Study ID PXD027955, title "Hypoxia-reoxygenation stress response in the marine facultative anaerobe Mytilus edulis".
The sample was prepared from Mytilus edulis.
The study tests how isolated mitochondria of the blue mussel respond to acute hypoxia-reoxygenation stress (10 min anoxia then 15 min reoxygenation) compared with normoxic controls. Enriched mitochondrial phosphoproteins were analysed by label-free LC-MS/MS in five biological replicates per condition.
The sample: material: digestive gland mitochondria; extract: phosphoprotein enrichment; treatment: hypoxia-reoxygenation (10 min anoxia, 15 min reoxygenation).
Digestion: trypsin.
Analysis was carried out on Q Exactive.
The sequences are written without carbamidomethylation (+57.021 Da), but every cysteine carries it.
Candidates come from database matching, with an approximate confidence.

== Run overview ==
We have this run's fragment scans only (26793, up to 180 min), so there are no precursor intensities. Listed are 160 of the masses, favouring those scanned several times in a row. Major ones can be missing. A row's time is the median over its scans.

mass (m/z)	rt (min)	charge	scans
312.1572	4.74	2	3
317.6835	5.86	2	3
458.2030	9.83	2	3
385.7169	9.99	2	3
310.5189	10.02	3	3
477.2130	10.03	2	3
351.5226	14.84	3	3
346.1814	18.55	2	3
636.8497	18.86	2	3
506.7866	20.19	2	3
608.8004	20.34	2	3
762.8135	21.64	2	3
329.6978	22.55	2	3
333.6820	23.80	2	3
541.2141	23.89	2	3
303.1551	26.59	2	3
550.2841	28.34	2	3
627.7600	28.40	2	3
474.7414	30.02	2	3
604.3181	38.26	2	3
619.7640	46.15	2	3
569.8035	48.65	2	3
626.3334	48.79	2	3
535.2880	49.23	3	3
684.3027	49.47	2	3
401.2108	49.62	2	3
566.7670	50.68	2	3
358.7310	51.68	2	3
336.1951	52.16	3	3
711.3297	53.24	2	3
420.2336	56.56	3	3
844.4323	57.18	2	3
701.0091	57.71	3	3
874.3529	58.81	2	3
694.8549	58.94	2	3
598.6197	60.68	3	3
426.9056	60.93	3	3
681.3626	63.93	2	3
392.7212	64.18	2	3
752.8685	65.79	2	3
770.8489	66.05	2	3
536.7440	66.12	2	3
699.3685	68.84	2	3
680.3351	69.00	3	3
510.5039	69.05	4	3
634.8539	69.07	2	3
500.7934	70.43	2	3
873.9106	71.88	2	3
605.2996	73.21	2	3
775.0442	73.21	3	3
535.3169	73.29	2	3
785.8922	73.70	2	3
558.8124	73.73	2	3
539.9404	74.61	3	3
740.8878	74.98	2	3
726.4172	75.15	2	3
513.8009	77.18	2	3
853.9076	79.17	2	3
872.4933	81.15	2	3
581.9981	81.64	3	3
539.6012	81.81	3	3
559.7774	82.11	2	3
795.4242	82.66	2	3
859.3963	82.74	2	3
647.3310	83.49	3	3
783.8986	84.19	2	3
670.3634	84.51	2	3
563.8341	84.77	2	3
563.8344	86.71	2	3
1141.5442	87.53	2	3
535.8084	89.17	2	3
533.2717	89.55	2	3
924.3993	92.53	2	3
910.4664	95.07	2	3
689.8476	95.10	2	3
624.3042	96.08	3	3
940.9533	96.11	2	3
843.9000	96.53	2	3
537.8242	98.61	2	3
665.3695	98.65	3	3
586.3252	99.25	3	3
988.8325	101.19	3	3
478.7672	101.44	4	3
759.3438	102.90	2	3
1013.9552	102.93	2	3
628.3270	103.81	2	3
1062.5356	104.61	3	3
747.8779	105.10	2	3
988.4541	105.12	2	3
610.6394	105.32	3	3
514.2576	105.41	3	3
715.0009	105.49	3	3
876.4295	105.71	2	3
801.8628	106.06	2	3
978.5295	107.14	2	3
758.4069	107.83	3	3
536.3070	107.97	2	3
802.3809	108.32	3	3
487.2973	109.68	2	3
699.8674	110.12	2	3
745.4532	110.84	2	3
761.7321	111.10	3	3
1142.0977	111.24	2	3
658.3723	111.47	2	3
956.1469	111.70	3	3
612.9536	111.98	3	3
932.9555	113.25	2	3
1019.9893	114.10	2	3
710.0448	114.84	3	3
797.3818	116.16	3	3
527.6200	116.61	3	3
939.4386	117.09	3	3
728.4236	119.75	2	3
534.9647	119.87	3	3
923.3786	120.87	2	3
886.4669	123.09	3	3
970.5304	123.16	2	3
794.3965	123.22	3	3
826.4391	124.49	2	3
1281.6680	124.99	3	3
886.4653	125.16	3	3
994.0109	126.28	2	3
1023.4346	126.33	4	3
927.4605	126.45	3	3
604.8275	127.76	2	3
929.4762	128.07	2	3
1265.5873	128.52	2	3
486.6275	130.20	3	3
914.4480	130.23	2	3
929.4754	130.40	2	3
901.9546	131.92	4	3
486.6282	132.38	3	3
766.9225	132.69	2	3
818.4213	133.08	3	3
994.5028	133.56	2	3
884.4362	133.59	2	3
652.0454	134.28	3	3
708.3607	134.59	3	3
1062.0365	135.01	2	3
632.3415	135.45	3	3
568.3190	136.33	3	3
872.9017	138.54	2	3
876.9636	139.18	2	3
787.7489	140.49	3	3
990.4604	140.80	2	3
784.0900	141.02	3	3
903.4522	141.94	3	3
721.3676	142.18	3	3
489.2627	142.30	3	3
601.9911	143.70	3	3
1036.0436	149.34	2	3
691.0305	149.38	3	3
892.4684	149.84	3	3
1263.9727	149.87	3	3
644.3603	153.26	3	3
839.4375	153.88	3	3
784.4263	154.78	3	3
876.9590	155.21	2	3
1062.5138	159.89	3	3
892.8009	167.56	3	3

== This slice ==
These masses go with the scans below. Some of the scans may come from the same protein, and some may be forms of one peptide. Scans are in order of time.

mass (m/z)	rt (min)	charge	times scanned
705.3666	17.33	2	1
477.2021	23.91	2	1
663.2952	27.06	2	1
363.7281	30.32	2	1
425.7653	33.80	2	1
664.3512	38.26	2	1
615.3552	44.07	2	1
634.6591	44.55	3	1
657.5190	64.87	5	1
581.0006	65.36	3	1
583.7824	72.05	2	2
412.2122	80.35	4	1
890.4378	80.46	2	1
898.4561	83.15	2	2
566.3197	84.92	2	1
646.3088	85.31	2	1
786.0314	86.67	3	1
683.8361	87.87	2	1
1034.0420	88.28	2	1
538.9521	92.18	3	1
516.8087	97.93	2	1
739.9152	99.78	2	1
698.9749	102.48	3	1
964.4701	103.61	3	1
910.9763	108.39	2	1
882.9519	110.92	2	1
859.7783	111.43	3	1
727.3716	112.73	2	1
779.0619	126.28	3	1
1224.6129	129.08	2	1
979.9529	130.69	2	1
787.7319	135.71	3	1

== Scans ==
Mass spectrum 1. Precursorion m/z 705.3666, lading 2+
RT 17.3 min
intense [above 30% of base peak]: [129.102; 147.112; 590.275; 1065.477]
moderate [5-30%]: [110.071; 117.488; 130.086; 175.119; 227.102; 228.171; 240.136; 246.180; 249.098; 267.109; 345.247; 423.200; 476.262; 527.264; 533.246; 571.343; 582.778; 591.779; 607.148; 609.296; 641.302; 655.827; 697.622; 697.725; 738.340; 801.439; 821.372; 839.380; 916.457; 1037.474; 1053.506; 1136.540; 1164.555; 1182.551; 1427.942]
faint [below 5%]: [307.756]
Top hit: VKEHDETPEVVK - 99%
Source protein: Protein 4.1 homolog,Cytoskeletal protein 4.1,Band 4.1-like protein 1,Band 4.1-like protein 2,Protein 4.1,Band 4.1-like protein 3 (MEDL_32026, A0A8S3SC82)
Fragment ions:
110.071	Imm-H
129.102	y1-H2O
130.086	y1-NH3
147.112	y1
227.102	internal PE
228.171	b2
246.180	y2
249.098	internal EH-H2O
267.109	internal EH
345.247	y3
476.262	b4-H2O
527.264	y9^2
533.246	b9^2
571.343	y5
582.778	b10^2
591.779	y10^2
609.296	b5
655.827	y11^2
738.340	b6
801.439	y7
821.372	b7-H2O
839.380	b7
916.457	y8
1053.506	y9
1065.477	b9
1164.555	b10
1182.551	y10

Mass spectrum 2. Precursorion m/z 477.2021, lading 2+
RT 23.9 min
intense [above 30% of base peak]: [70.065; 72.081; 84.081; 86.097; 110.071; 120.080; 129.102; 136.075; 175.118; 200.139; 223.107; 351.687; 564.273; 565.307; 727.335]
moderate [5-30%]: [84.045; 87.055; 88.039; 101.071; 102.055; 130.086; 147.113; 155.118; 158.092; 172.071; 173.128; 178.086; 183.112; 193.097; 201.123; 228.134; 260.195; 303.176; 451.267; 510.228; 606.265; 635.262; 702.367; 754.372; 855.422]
Top hit: NGFSEEDR - 90%
Source protein: Protein 4.1 homolog,Cytoskeletal protein 4.1,Band 4.1-like protein 1,Band 4.1-like protein 2,Protein 4.1,Band 4.1-like protein 3 (MEDL_32026, A0A8S3SC82)
Fragment ions:
84.045	Imm-E-H2O
87.055	a1
88.039	Imm-D
102.055	Imm-E
120.080	Imm-F
158.092	y1-NH3
172.071	b2
175.118	y1
635.262	y5

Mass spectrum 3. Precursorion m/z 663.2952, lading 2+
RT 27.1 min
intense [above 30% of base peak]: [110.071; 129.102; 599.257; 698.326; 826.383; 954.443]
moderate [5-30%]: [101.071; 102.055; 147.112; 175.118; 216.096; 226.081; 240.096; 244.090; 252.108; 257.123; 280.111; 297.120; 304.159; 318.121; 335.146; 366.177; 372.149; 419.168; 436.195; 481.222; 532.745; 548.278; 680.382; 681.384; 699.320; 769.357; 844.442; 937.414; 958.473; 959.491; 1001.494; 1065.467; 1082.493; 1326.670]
Top hit: NEQQGAVYTCR - 90%
Source protein: Ig-like domain-containing protein (MEDL_64408, A0A8S3VH54)
Fragment ions:
101.071	Imm-Q
102.055	Imm-E
175.118	y1
216.096	a2
226.081	b2-H2O
244.090	b2
257.123	internal QQ
318.121	y2-NH3
335.146	y2
372.149	b3
419.168	y3-NH3
436.195	y3
532.745	y9-H2O^2
599.257	y4
698.326	y5
769.357	y6
826.383	y7
937.414	y8-NH3
954.443	y8
1065.467	y9-NH3
1082.493	y9

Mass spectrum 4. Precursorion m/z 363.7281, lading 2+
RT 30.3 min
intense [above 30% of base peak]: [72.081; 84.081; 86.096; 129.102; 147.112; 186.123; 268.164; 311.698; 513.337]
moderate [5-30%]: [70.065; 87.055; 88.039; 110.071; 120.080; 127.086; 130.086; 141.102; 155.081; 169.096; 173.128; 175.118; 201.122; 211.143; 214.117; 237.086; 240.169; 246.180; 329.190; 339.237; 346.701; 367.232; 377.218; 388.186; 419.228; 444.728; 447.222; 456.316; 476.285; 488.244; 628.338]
Top hit: NVGPLVK - 95%
Source protein: NADH-ubiquinone oxidoreductase 75 kDa subunit, mitochondrial (MEDL_3573, A0A8S3Q200)
Fragment ions:
70.065	Imm-P
72.081	Imm-V
84.081	Imm-K-NH3
86.096	Imm-L/I
87.055	a1
127.086	internal GP-CO
129.102	y1-H2O
130.086	y1-NH3
147.112	y1
155.081	internal GP
186.123	a2
211.143	internal PL
214.117	b2
246.180	y2
268.164	internal GPL
367.232	internal VGPL
456.316	y4
513.337	y5

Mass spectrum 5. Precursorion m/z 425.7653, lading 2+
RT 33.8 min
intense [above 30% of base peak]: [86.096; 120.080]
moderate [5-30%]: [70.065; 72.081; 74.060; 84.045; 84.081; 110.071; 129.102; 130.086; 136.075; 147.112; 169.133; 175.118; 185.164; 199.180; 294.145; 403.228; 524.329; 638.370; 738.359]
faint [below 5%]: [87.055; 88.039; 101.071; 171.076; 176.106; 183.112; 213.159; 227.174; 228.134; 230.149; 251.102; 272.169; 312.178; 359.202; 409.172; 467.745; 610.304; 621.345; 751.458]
Top hit: VLNVLHR - 85%
Source protein: NADH-ubiquinone oxidoreductase 75 kDa subunit, mitochondrial (MEDL_3573, A0A8S3Q200)
Fragment ions:
72.081	Imm-V
86.096	Imm-L/I
87.055	Imm-N
110.071	Imm-H
175.118	y1
185.164	a2
213.159	b2
228.134	internal LN
312.178	y2
524.329	y4
621.345	y5-NH3
638.370	y5
751.458	y6

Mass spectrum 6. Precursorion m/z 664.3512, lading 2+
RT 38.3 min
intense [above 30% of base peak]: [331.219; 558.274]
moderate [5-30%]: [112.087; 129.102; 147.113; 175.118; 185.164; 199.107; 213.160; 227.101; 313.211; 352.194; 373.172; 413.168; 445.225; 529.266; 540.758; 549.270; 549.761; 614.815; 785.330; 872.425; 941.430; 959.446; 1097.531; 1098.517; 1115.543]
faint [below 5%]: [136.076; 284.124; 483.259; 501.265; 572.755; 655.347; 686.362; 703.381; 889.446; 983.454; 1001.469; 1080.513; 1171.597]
Top hit: VLPEGEGSIDRR - 99%
Source protein: Protein 4.1 homolog,Cytoskeletal protein 4.1,Band 4.1-like protein 1,Band 4.1-like protein 2,Protein 4.1,Band 4.1-like protein 3 (MEDL_32026, A0A8S3SC82)
Fragment ions:
112.087	Imm-R-NH3
175.118	y1
185.164	a2
199.107	internal PE-CO
213.160	b2
227.101	internal PE
284.124	internal PEG
313.211	y2-H2O
331.219	y2
352.194	y6^2
373.172	internal GSID
413.168	internal PEGE
445.225	y8^2
549.270	y10-H2O^2
549.761	y10-NH3^2
558.274	y10^2
614.815	y11^2
655.347	precursor-H2O^2
686.362	y6-NH3
703.381	y6
872.425	y8-NH3
889.446	y8
1001.469	y9-NH3
1097.531	y10-H2O
1098.517	y10-NH3
1115.543	y10

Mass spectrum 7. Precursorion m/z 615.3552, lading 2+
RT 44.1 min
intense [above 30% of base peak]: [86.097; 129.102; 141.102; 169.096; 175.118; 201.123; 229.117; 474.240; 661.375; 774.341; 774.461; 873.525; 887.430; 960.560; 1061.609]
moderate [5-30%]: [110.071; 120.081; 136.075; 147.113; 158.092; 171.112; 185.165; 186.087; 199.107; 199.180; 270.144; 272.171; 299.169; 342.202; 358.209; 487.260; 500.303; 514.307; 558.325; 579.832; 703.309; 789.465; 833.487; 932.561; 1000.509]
Top hit: APTSVLFRPNK - 99%
Source protein: Heat shock 70 kDa protein 12A (MEDL_8424, A0A8S3QB39)
Fragment ions:
86.097	Imm-L/I
120.081	Imm-F
129.102	y1-H2O
141.102	a2
147.113	y1
169.096	b2
171.112	internal PT-CO
199.107	internal PT
270.144	b3
358.209	y3
514.307	y4
579.832	y10^2
661.375	y5
774.461	y6
873.525	y7
960.560	y8
1061.609	y9
Likely interfering peptide: VEIIANDQGNR, charge 2, m/z 614.82; its peaks: y1 175.118, b2 229.117, b3 342.202, y4 474.240, y6 703.309, y8 887.430, y9 1000.509

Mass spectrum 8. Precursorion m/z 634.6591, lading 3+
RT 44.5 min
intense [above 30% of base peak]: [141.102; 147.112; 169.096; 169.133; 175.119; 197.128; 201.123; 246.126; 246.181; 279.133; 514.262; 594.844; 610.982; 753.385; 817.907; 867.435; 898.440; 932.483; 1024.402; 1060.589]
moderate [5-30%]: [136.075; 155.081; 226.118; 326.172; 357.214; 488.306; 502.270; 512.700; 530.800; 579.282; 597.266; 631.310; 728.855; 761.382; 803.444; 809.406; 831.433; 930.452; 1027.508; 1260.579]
Top hit: APVESDDKKEESVIEVK - 99%
Source protein: Protein 4.1 homolog,Cytoskeletal protein 4.1,Band 4.1-like protein 1,Band 4.1-like protein 2,Protein 4.1,Band 4.1-like protein 3 (MEDL_32026, A0A8S3SC82)
Fragment ions:
141.102	a2
147.112	y1
169.096	b2
169.133	internal PV-CO
197.128	internal PV
246.181	y2
326.172	internal PVE
357.214	y3-H2O
488.306	y4
530.800	y9^2
594.844	y10^2
610.982	y16^3
753.385	y13^2
803.444	y7
817.907	y14^2
867.435	y15^2
932.483	y8
1060.589	y9

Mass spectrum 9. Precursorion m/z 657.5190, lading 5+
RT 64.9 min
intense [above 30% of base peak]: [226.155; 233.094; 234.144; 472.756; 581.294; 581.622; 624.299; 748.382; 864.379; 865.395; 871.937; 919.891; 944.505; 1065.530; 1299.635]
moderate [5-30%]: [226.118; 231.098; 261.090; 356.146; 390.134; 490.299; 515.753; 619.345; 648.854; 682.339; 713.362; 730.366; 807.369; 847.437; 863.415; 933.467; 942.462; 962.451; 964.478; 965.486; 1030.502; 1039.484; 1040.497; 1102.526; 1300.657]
Top hit: MEEINLKDEPAEEETPKPEEPVEETNKK at M+1 - 90%
Source protein: Protein 4.1 homolog,Cytoskeletal protein 4.1,Band 4.1-like protein 1,Band 4.1-like protein 2,Protein 4.1,Band 4.1-like protein 3 (MEDL_32026, A0A8S3SC82)
Fragment ions:
226.155	internal PK
231.098	internal ET
233.094	a2
261.090	b2
356.146	internal PEE
390.134	b3
472.756	y8^2
490.299	y4
581.294	internal PKPEE
619.345	y5
730.366	y6-H2O
748.382	y6
847.437	y7
919.891	b16-NH3^2
933.467	y16-H2O^2
942.462	y16^2
944.505	y8
1102.526	b9
1299.635	y11

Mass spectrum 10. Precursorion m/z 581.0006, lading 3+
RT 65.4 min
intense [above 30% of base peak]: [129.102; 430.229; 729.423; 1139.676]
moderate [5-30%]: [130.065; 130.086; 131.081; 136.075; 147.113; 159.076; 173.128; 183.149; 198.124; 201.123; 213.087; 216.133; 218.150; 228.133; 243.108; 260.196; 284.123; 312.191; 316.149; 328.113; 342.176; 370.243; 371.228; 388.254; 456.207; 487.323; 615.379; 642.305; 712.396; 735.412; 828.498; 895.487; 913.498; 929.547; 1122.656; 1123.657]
Top hit: ASLDSKPITVNQVQLK - 99%
Source protein: NADH-ubiquinone oxidoreductase 75 kDa subunit, mitochondrial (MEDL_3573, A0A8S3Q200)
Fragment ions:
129.102	y1-H2O
130.086	y1-NH3
131.081	a2
147.113	y1
159.076	b2
173.128	internal SL-CO
198.124	internal SK-H2O
201.123	internal SL
216.133	internal SK
228.133	internal QV
243.108	internal NQ
260.196	y2
312.191	internal PIT
316.149	internal SLD
342.176	internal VNQ
370.243	y3-H2O
371.228	y3-NH3
388.254	y3
456.207	b5-H2O
487.323	y4
615.379	y5
712.396	y6-NH3
729.423	y6
735.412	y13^2
828.498	y7
895.487	b9-H2O
913.498	b9
929.547	y8
1122.656	y10-NH3
1123.657	y10-NH3 M+1
1139.676	y10

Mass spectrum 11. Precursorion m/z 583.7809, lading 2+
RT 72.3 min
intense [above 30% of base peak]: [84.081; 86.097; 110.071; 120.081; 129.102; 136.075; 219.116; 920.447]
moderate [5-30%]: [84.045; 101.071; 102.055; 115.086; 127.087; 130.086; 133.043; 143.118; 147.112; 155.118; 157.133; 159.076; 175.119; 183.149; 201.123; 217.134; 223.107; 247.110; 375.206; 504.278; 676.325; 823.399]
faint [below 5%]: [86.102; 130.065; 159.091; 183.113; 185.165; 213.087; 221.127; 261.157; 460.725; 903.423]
Top hit: M[Oxidation]VPFGDISER - 99%
Source protein: Polypeptide N-acetylgalactosaminyltransferase (MEDL_2919, A0A8S3PXW3)
Fragment ions:
84.045	Imm-E-H2O
86.097	Imm-L/I
102.055	Imm-E
120.081	Imm-F
175.119	y1
183.113	b2-CH4SO
201.123	internal IS
219.116	a2
247.110	b2
460.725	y8^2
504.278	y4
676.325	y6
823.399	y7
903.423	y8-NH3
920.447	y8

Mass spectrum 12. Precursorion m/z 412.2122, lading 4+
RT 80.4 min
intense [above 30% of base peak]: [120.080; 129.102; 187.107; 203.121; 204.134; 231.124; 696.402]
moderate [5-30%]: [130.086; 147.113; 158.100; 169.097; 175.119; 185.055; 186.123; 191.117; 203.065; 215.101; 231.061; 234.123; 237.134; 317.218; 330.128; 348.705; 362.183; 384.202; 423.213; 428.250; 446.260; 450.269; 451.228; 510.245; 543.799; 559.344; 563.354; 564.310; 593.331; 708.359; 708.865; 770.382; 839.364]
Top hit: MVDDVFDKHIEIGK - 99%
Source protein: Heat shock 70 kDa protein 12A (MEDL_8424, A0A8S3QB39)
Fragment ions:
120.080	Imm-F
129.102	y1-H2O
130.086	y1-NH3
147.113	y1
186.123	y2-H2O
187.107	y2-NH3
203.065	internal DD-CO
203.121	a2
204.134	y2
215.101	internal VD
231.061	internal DD
317.218	y3
330.128	internal VDD
348.705	y6^2
428.250	y4-H2O
446.260	y4
543.799	y9^2
559.344	y5
593.331	y10^2
696.402	y6
708.359	y12^2
708.865	y12^2 M+1

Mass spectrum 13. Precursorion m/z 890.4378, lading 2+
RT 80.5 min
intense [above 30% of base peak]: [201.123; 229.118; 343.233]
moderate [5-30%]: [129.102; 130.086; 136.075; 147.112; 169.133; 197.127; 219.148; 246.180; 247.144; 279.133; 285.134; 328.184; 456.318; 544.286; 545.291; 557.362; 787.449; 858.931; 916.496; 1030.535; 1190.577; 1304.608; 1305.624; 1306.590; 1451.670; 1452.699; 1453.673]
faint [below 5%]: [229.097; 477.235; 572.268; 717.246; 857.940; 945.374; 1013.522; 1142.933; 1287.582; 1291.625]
Top hit: VEVFNCNETETIPVK at M+1 - 99%
Source protein: Protein 4.1 homolog,Cytoskeletal protein 4.1,Band 4.1-like protein 1,Band 4.1-like protein 2,Protein 4.1,Band 4.1-like protein 3 (MEDL_32026, A0A8S3SC82)
Fragment ions:
129.102	y1-H2O
130.086	y1-NH3
147.112	y1
169.133	internal PV-CO
197.127	internal PV
201.123	a2
219.148	internal VF-CO
229.118	b2
246.180	y2
247.144	internal VF
328.184	b3
343.233	y3
456.318	y4
557.362	y5
572.268	b5-NH3
787.449	y7
916.496	y8
1013.522	y9-NH3
1030.535	y9
1190.577	y10
1287.582	y11-NH3
1304.608	y11
1451.670	y12

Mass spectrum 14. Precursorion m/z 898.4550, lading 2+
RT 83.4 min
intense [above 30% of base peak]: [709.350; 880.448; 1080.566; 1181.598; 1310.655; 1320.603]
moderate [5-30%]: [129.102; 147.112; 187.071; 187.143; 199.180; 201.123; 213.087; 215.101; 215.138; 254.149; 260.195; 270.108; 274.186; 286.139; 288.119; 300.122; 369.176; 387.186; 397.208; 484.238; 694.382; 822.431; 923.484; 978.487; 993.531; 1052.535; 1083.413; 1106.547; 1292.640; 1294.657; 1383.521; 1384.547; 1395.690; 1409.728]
Top hit: LTGETLEETLPNTSYK - 99%
Source protein: Heat shock 70 kDa protein 12A (MEDL_8424, A0A8S3QB39)
Fragment ions:
129.102	y1-H2O
147.112	y1
187.143	a2
215.138	b2
254.149	b3-H2O
270.108	internal TGE-H2O
288.119	internal TGE
397.208	y3
484.238	b5-H2O
709.350	y6
822.431	y7
923.484	y8
1052.535	y9
1294.657	y11
1395.690	y12
Likely interfering peptide: VDATVETSLGEKYEVR, charge 2, m/z 898.46; its peaks: b2 215.101, y2 274.186, b3 286.139, b4 387.186, y5 694.382, y7 880.448, y8 993.531, y9 1080.566, y11 1310.655, y12 1409.728

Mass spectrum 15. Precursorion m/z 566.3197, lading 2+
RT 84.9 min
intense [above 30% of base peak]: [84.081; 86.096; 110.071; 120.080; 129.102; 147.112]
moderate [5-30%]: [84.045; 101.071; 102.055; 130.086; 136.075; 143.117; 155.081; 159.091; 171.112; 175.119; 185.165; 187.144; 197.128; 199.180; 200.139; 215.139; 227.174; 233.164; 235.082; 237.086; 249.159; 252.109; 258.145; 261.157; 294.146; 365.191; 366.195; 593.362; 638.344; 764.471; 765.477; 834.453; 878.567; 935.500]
Top hit: VPTAIAMVMAK - 90%
Source protein: Protein 4.1 homolog,Cytoskeletal protein 4.1,Band 4.1-like protein 1,Band 4.1-like protein 2,Protein 4.1,Band 4.1-like protein 3 (MEDL_32026, A0A8S3SC82)
Fragment ions:
84.081	Imm-K-NH3
86.096	Imm-L/I
129.102	y1-H2O
130.086	y1-NH3
147.112	y1
197.128	b2
200.139	y2-H2O
834.453	y8
935.500	y9

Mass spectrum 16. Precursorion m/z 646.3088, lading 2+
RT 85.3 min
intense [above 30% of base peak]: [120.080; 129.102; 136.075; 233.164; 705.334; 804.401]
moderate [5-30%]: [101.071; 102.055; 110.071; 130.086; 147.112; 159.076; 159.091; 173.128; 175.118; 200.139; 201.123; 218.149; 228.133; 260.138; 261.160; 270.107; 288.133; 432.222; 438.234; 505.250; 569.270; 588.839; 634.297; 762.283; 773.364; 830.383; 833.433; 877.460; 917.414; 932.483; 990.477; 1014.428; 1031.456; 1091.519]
Top hit: FLNSGGFMGYAK - 99%
Source protein: procollagen-lysine 5-dioxygenase (MEDL_38229, A0A8S3T3L8)
Fragment ions:
120.080	Imm-F
129.102	y1-H2O
130.086	y1-NH3
136.075	Imm-Y
147.112	y1
200.139	y2-H2O
201.123	y2-NH3
218.149	y2
228.133	internal LN
233.164	a2
261.160	b2
438.234	y4
569.270	y5
705.334	b7-H2O
773.364	y7
830.383	y8
917.414	y9
1014.428	y10-NH3
1031.456	y10

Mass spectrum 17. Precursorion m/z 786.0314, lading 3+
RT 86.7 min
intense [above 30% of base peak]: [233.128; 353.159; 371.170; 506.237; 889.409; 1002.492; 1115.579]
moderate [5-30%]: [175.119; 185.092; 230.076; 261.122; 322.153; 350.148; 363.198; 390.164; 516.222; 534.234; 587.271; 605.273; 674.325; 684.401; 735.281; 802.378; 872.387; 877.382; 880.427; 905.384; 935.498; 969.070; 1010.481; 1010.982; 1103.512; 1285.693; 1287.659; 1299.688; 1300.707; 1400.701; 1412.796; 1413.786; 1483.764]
Top hit: DGYPYETEDGILISSQSHSTR at M+1 - 99%
Source protein: Protein 4.1 homolog,Cytoskeletal protein 4.1,Band 4.1-like protein 1,Band 4.1-like protein 2,Protein 4.1,Band 4.1-like protein 3 (MEDL_32026, A0A8S3SC82)
Fragment ions:
175.119	y1
363.198	y3
390.164	internal PYE
735.281	internal PYETED
802.378	y7
872.387	y8-NH3
880.427	y16^2
889.409	y8
1002.492	y9
1010.481	y18^2
1010.982	y18^2 M+1
1115.579	y10
1285.693	y12
1400.701	y13

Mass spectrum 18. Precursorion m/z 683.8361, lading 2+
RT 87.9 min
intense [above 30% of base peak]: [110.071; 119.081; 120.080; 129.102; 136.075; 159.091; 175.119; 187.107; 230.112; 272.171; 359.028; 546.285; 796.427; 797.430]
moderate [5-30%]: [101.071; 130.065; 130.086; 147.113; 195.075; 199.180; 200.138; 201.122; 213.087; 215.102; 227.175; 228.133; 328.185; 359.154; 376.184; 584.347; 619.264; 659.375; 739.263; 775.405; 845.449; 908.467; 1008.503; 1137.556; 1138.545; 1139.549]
Top hit: TQEYWIGLNDK - 99%
Source protein: MRC (MEDL_36099, A0A8S3SPP1)
Fragment ions:
101.071	Imm-Q
129.102	y1-H2O
130.086	y1-NH3
136.075	Imm-Y
147.113	y1
159.091	Imm-W
213.087	b2-NH3
230.112	b2
359.154	b3
376.184	y3
546.285	y5
659.375	y6
845.449	y7
1008.503	y8
1137.556	y9

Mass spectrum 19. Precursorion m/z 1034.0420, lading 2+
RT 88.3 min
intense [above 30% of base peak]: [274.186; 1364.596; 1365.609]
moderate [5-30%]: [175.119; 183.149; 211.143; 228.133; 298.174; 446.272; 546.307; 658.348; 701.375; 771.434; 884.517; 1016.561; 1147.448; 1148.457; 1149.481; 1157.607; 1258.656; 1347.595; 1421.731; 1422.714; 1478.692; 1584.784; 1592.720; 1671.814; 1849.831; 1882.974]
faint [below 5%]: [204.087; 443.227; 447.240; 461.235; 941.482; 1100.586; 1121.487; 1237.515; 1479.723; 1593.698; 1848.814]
Top hit: GKPLSYYTGSELLPDTVAR - 99%
Source protein: CUB domain-containing protein (MEDL_17712, A0A8S3R355)
Fragment ions:
175.119	y1
298.174	internal PLS
446.272	y4
461.235	internal PLSY
658.348	y6
771.434	y7
884.517	y8
941.482	y17^2
1100.586	y10
1157.607	y11
1258.656	y12
1421.731	y13
1584.784	y14
1671.814	y15

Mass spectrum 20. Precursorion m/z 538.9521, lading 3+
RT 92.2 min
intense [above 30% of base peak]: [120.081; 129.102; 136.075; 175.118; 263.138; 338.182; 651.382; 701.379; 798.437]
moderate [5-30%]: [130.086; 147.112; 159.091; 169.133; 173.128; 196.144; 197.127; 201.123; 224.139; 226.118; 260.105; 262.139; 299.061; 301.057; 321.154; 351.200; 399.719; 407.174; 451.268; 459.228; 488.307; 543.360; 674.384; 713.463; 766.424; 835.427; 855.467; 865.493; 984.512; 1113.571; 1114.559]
Top hit: QLMKEEGFLSLYR at M+1 - 85%
Source protein: SLC25A20_29 (MEDL_25541, A0A8S3RPJ2)
Fragment ions:
120.081	Imm-F
136.075	Imm-Y
173.128	internal LS-CO
175.118	y1
201.123	internal LS
224.139	b2-H2O
321.154	y2-NH3
338.182	y2
451.268	y3
651.382	y5
798.437	y6
855.467	y7
984.512	y8
1113.571	y9

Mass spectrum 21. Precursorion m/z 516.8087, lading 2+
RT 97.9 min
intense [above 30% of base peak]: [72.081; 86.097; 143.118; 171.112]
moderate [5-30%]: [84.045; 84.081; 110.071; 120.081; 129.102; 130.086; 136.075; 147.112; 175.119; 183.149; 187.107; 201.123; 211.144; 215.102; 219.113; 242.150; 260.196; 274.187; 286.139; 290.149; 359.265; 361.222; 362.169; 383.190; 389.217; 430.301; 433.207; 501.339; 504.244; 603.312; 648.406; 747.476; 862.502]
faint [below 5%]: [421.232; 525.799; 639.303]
Top hit: AVDVFAAVIK - 99%
Source protein: Heat shock 70 kDa protein 12A (MEDL_8424, A0A8S3QB39)
Fragment ions:
72.081	Imm-V
84.081	Imm-K-NH3
86.097	Imm-L/I
120.081	Imm-F
129.102	y1-H2O
130.086	y1-NH3
143.118	a2
147.112	y1
171.112	b2
187.107	internal VD-CO
215.102	internal VD
219.113	internal FA
242.150	internal AAV
260.196	y2
286.139	b3
290.149	internal FAA
359.265	y3
362.169	internal DVF
389.217	internal VFAA
430.301	y4
433.207	internal DVFA
501.339	y5
603.312	b6
648.406	y6
747.476	y7
862.502	y8

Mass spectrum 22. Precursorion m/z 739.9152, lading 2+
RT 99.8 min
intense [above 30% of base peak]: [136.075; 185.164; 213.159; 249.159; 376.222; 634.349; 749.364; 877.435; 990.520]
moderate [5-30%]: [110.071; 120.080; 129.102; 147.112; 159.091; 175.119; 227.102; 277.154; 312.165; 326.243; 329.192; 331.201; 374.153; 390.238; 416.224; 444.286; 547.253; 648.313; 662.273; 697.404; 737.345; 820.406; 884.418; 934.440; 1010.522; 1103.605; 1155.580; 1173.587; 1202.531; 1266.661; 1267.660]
Top hit: VLYLLGADSGTITR - 99%
Source protein: NADH-ubiquinone oxidoreductase 75 kDa subunit, mitochondrial (MEDL_3573, A0A8S3Q200)
Fragment ions:
136.075	Imm-Y
175.119	y1
185.164	a2
213.159	b2
249.159	internal LY-CO
277.154	internal LY
376.222	b3
390.238	internal LYL
634.349	y6
820.406	y8
877.435	y9
990.520	y10
1103.605	y11
1266.661	y12
1267.660	y12 M+1

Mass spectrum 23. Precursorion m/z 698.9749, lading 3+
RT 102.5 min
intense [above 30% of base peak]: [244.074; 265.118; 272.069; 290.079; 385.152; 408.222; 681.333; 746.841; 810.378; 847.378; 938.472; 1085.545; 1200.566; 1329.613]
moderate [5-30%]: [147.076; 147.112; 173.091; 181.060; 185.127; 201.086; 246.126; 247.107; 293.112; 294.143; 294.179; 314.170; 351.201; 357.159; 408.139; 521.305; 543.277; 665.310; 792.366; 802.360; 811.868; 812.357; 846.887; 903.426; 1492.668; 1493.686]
Top hit: none found

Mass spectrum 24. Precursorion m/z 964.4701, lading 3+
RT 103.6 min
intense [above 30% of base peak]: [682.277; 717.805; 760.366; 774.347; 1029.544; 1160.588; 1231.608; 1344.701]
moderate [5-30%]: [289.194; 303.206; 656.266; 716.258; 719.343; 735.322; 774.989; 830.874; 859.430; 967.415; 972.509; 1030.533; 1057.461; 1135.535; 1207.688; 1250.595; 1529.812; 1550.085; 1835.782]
Top hit: FSHDNDPEVAHNAILAMGLVGAGTNNAR - 90%
Source protein: 26S proteasome non-ATPase regulatory subunit 2 (MEDL_37370, A0A8S3T0I4)
Fragment ions:
682.277	b12^2
716.258	b6
717.805	b13^2
760.366	y8
774.347	b14^2
830.874	b15^2
859.430	y9
972.509	y10
1029.544	y11
1160.588	y12
1231.608	y13
1344.701	y14

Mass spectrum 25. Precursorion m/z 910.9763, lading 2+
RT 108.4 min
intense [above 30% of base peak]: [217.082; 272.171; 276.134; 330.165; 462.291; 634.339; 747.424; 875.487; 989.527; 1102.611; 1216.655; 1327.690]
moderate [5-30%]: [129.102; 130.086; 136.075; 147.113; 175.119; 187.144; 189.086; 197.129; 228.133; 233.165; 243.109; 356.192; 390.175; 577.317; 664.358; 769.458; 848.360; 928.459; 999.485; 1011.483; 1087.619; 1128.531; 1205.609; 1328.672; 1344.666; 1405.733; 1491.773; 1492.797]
Top hit: SEIFQNLNGALGDTTLK - 99%
Source protein: procollagen-lysine 5-dioxygenase (MEDL_38229, A0A8S3T3L8)
Fragment ions:
129.102	y1-H2O
130.086	y1-NH3
147.113	y1
189.086	a2
217.082	b2
228.133	internal NL
243.109	internal QN
276.134	internal FQ
330.165	b3
356.192	internal QNL
390.175	internal FQN
462.291	y4
577.317	y5
634.339	y6
747.424	y7
875.487	y9
928.459	b8-H2O
989.527	y10
1102.611	y11
1216.655	y12
1327.690	y13-NH3
1491.773	y14

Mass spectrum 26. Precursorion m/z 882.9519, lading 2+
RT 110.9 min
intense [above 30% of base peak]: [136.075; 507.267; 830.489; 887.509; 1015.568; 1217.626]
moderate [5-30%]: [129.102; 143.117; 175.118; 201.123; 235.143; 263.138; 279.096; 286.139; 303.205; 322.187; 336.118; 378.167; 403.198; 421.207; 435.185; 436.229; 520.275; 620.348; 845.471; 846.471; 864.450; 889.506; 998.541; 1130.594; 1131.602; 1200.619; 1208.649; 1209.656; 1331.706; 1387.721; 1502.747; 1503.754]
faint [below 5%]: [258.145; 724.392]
Top hit: VYDGISDQGPLLANFR - 99%
Source protein: CUB domain-containing protein (MEDL_17712, A0A8S3R355)
Fragment ions:
136.075	Imm-Y
175.118	y1
201.123	internal IS
235.143	a2
258.145	internal GIS
263.138	b2
279.096	internal YD
286.139	internal DGI
322.187	y2
336.118	internal YDG
378.167	b3
435.185	b4
436.229	y3
507.267	y4
620.348	y5
830.489	y7
887.509	y8
998.541	y9-NH3
1015.568	y9
1130.594	y10
1131.602	y10 M+1
1217.626	y11
1387.721	y13
1502.747	y14
1503.754	y14 M+1

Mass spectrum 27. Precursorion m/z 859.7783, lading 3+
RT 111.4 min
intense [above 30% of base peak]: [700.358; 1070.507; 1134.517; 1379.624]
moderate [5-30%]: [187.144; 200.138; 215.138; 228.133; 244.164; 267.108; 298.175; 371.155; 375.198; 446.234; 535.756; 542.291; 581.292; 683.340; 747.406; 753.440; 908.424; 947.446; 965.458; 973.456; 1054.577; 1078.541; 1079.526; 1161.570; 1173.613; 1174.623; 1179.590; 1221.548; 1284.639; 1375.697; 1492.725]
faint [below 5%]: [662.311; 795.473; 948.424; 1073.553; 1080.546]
Top hit: KYDVSSPSTITITLPGTDPLDAER at M+1 - 90%
Source protein: Transmembrane protein 115 (MEDL_11349, A0A8S3QI62)
Fragment ions:
187.144	internal TI-CO
215.138	internal TI
371.155	internal PGTD
375.198	y3
535.756	y10^2
581.292	b11-H2O^2
662.311	b6-H2O
683.340	y6-NH3
700.358	y6
947.446	b9-H2O
948.424	b9-NH3
965.458	b9
973.456	y9
1070.507	y10
1078.541	b10
1161.570	b11-H2O
1179.590	b11
1284.639	y12
1375.697	b13-H2O

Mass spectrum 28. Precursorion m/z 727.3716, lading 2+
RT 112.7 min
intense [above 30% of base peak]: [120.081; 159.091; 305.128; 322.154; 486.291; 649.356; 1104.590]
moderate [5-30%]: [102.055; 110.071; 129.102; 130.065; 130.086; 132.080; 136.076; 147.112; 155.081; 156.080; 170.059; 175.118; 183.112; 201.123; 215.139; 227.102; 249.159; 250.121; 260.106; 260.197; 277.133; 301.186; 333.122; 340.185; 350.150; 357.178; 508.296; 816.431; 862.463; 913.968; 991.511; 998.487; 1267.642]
Top hit: WYLENVYPELK - 99%
Source protein: Polypeptide N-acetylgalactosaminyltransferase (MEDL_2919, A0A8S3PXW3)
Fragment ions:
102.055	Imm-E
129.102	y1-H2O
130.086	y1-NH3
136.076	Imm-Y
147.112	y1
159.091	Imm-W
227.102	internal PE
260.197	y2
322.154	a2
340.185	internal PEL
350.150	b2
357.178	internal LEN
486.291	y4
649.356	y5
862.463	y7
991.511	y8
1104.590	y9
1267.642	y10

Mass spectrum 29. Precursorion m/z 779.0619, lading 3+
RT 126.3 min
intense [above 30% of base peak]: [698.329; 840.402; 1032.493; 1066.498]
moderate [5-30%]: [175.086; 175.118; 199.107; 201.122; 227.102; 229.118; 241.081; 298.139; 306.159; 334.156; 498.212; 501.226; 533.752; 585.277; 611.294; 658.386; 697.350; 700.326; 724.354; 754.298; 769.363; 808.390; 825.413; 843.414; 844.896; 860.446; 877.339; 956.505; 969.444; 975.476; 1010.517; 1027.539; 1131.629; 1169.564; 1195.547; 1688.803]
Top hit: AGISGDQLTLALEPEAASLYCR - 99%
Source protein: a variant or close relative of Heat shock 70 kDa protein 12A (MEDL_8424, A0A8S3QB39)
Fragment ions:
175.118	y1
199.107	internal EP-CO
201.122	internal IS
227.102	internal EP
298.139	internal PEA
498.212	y3
501.226	b6
533.752	y9^2
611.294	y4
698.329	y5
724.354	b8-H2O
769.363	y6
825.413	b9-H2O
840.402	y7
843.414	b9
956.505	b10
969.444	y8
975.476	y17^2
1010.517	b11-NH3
1027.539	b11
1066.498	y9
1195.547	y10

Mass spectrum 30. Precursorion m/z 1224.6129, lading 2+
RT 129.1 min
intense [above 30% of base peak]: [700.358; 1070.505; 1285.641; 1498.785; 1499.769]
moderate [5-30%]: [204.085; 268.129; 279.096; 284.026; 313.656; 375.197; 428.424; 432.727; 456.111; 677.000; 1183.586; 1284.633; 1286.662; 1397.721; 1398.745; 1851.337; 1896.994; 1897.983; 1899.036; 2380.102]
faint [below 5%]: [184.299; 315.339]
Top hit: YDVSSPSTITITLPGTDPLDAER - 90%
Source protein: Transmembrane protein 115 (MEDL_11349, A0A8S3QI62)
Fragment ions:
279.096	b2
375.197	y3
700.358	y6
1070.505	y10
1183.586	y11
1284.633	y12
1285.641	y12 M+1
1397.721	y13
1896.994	y18

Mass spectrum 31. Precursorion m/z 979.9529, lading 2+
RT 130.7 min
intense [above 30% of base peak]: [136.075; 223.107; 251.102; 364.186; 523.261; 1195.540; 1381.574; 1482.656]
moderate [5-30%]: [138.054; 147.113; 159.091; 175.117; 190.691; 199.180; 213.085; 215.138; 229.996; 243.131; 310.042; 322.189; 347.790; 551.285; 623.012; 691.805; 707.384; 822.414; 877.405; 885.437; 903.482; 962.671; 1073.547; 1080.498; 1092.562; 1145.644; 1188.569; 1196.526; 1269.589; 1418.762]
Top hit: SYLITWDEEDAISNFR - 90%
Source protein: Uncharacterized protein (MEDL_9499, A0A8S3QJ12)
Fragment ions:
136.075	Imm-Y
159.091	Imm-W
175.117	y1
215.138	internal IT
223.107	a2
251.102	b2
322.189	y2
364.186	b3
523.261	y4
707.384	y6
822.414	y7
1080.498	y9
1195.540	y10
1482.656	y12

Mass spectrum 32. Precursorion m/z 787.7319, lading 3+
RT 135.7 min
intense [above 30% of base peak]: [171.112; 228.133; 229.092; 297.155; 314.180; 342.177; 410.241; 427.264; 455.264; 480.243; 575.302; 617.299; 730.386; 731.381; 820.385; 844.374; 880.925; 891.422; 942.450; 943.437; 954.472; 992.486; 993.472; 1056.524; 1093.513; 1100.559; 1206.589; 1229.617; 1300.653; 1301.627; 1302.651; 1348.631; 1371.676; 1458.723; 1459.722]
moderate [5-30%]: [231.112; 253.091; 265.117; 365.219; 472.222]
Top hit: LGGNIFTAESAAEEQIIHDFAK - 99%
Source protein: MRC (MEDL_36099, A0A8S3SPP1)
Fragment ions:
171.112	b2
228.133	b3
229.092	internal GGN
314.180	a4
342.177	b4
365.219	y3
427.264	a5
455.264	b5
480.243	y4
617.299	y5
730.386	y6
1100.559	y9
1229.617	y10
1300.653	y11
1371.676	y12
1458.723	y13
1459.722	y13 M+1

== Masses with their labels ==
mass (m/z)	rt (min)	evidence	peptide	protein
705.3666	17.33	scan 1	VKEHDETPEVVK	Protein 4.1 homolog,Cytoskeletal protein 4.1,Band 4.1-like protein 1,Band 4.1-like protein 2,Protein 4.1,Band 4.1-like protein 3 (A0A8S3SC82)
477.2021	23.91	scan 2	NGFSEEDR	Protein 4.1 homolog,Cytoskeletal protein 4.1,Band 4.1-like protein 1,Band 4.1-like protein 2,Protein 4.1,Band 4.1-like protein 3 (A0A8S3SC82)
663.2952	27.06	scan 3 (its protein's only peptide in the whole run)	NEQQGAVYTCR	Ig-like domain-containing protein (A0A8S3VH54) (rests on one peptide)
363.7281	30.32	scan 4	NVGPLVK	NADH-ubiquinone oxidoreductase 75 kDa subunit, mitochondrial (A0A8S3Q200)
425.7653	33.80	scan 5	VLNVLHR	NADH-ubiquinone oxidoreductase 75 kDa subunit, mitochondrial (A0A8S3Q200)
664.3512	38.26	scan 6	VLPEGEGSIDRR	Protein 4.1 homolog,Cytoskeletal protein 4.1,Band 4.1-like protein 1,Band 4.1-like protein 2,Protein 4.1,Band 4.1-like protein 3 (A0A8S3SC82)
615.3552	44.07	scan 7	APTSVLFRPNK	Heat shock 70 kDa protein 12A (A0A8S3QB39)
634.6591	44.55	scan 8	APVESDDKKEESVIEVK	Protein 4.1 homolog,Cytoskeletal protein 4.1,Band 4.1-like protein 1,Band 4.1-like protein 2,Protein 4.1,Band 4.1-like protein 3 (A0A8S3SC82)
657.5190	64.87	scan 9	MEEINLKDEPAEEETPKPEEPVEETNKK at M+1	Protein 4.1 homolog,Cytoskeletal protein 4.1,Band 4.1-like protein 1,Band 4.1-like protein 2,Protein 4.1,Band 4.1-like protein 3 (A0A8S3SC82)
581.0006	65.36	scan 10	ASLDSKPITVNQVQLK	NADH-ubiquinone oxidoreductase 75 kDa subunit, mitochondrial (A0A8S3Q200)
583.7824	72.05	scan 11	M[Oxidation]VPFGDISER	Polypeptide N-acetylgalactosaminyltransferase (A0A8S3PXW3)
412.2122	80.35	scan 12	MVDDVFDKHIEIGK	Heat shock 70 kDa protein 12A (A0A8S3QB39)
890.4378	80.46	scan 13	VEVFNCNETETIPVK at M+1	Protein 4.1 homolog,Cytoskeletal protein 4.1,Band 4.1-like protein 1,Band 4.1-like protein 2,Protein 4.1,Band 4.1-like protein 3 (A0A8S3SC82)
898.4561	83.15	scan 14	LTGETLEETLPNTSYK	Heat shock 70 kDa protein 12A (A0A8S3QB39)
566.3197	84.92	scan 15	VPTAIAMVMAK	Protein 4.1 homolog,Cytoskeletal protein 4.1,Band 4.1-like protein 1,Band 4.1-like protein 2,Protein 4.1,Band 4.1-like protein 3 (A0A8S3SC82)
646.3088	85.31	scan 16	FLNSGGFMGYAK	procollagen-lysine 5-dioxygenase (A0A8S3T3L8)
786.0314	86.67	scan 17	DGYPYETEDGILISSQSHSTR at M+1	Protein 4.1 homolog,Cytoskeletal protein 4.1,Band 4.1-like protein 1,Band 4.1-like protein 2,Protein 4.1,Band 4.1-like protein 3 (A0A8S3SC82)
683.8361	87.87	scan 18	TQEYWIGLNDK	MRC (A0A8S3SPP1)
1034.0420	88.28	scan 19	GKPLSYYTGSELLPDTVAR	CUB domain-containing protein (A0A8S3R355)
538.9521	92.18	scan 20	QLMKEEGFLSLYR at M+1	SLC25A20_29 (A0A8S3RPJ2)
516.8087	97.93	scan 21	AVDVFAAVIK	Heat shock 70 kDa protein 12A (A0A8S3QB39)
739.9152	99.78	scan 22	VLYLLGADSGTITR	NADH-ubiquinone oxidoreductase 75 kDa subunit, mitochondrial (A0A8S3Q200)
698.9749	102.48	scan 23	unassigned	-
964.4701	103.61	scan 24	FSHDNDPEVAHNAILAMGLVGAGTNNAR	26S proteasome non-ATPase regulatory subunit 2 (A0A8S3T0I4)
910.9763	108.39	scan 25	SEIFQNLNGALGDTTLK	procollagen-lysine 5-dioxygenase (A0A8S3T3L8)
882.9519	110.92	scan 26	VYDGISDQGPLLANFR	CUB domain-containing protein (A0A8S3R355)
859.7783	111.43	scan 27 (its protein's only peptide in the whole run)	KYDVSSPSTITITLPGTDPLDAER at M+1	Transmembrane protein 115 (A0A8S3QI62) (rests on one peptide)
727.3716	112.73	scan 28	WYLENVYPELK	Polypeptide N-acetylgalactosaminyltransferase (A0A8S3PXW3)
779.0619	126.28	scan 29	AGISGDQLTLALEPEAASLYCR	a variant or close relative of Heat shock 70 kDa protein 12A (A0A8S3QB39)
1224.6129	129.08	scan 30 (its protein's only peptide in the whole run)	YDVSSPSTITITLPGTDPLDAER	Transmembrane protein 115 (A0A8S3QI62) (rests on one peptide)
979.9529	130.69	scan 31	SYLITWDEEDAISNFR	Uncharacterized protein (A0A8S3QJ12)
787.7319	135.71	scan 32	LGGNIFTAESAAEEQIIHDFAK	MRC (A0A8S3SPP1)

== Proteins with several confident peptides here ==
- Scans 1, 2, 6, 8, 9, 13, 15 and 17: 8 peptides of Protein 4.1 homolog,Cytoskeletal protein 4.1,Band 4.1-like protein 1,Band 4.1-like protein 2,Protein 4.1,Band 4.1-like protein 3 (MEDL_32026, A0A8S3SC82). These scans cover residues 1012-1026, 1236-1252, 1282-1293, 1422-1432, 1439-1466, 1626-1637, 1688-1695 and 1740-1760 of its 1837 residues.
- Scans 4, 5, 10 and 22: 4 peptides of NADH-ubiquinone oxidoreductase 75 kDa subunit, mitochondrial (MEDL_3573, A0A8S3Q200). These scans cover residues 189-195, 537-543, 569-582 and 702-717 of its 747 residues.
- Scans 7, 12, 14, 21 and 29: 5 peptides of Heat shock 70 kDa protein 12A (MEDL_8424, A0A8S3QB39) or of its close relatives.
- Scans 11 and 28: 2 peptides of Polypeptide N-acetylgalactosaminyltransferase (MEDL_2919, A0A8S3PXW3). These scans cover residues 424-433 and 447-457 of its 591 residues.
- Scans 16 and 25: 2 peptides of procollagen-lysine 5-dioxygenase (MEDL_38229, A0A8S3T3L8). These scans cover residues 150-161 and 203-219 of its 891 residues.
- Scans 18 and 32: 2 peptides of MRC (MEDL_36099, A0A8S3SPP1). These scans cover residues 152-173 and 456-466 of its 636 residues.
- Scans 19 and 26: 2 peptides of CUB domain-containing protein (MEDL_17712, A0A8S3R355). These scans cover residues 235-250 and 779-797 of its 1043 residues.
- Scans 27 and 30: 2 peptides of Transmembrane protein 115 (MEDL_11349, A0A8S3QI62). These scans cover residues 267-290 of its 349 residues.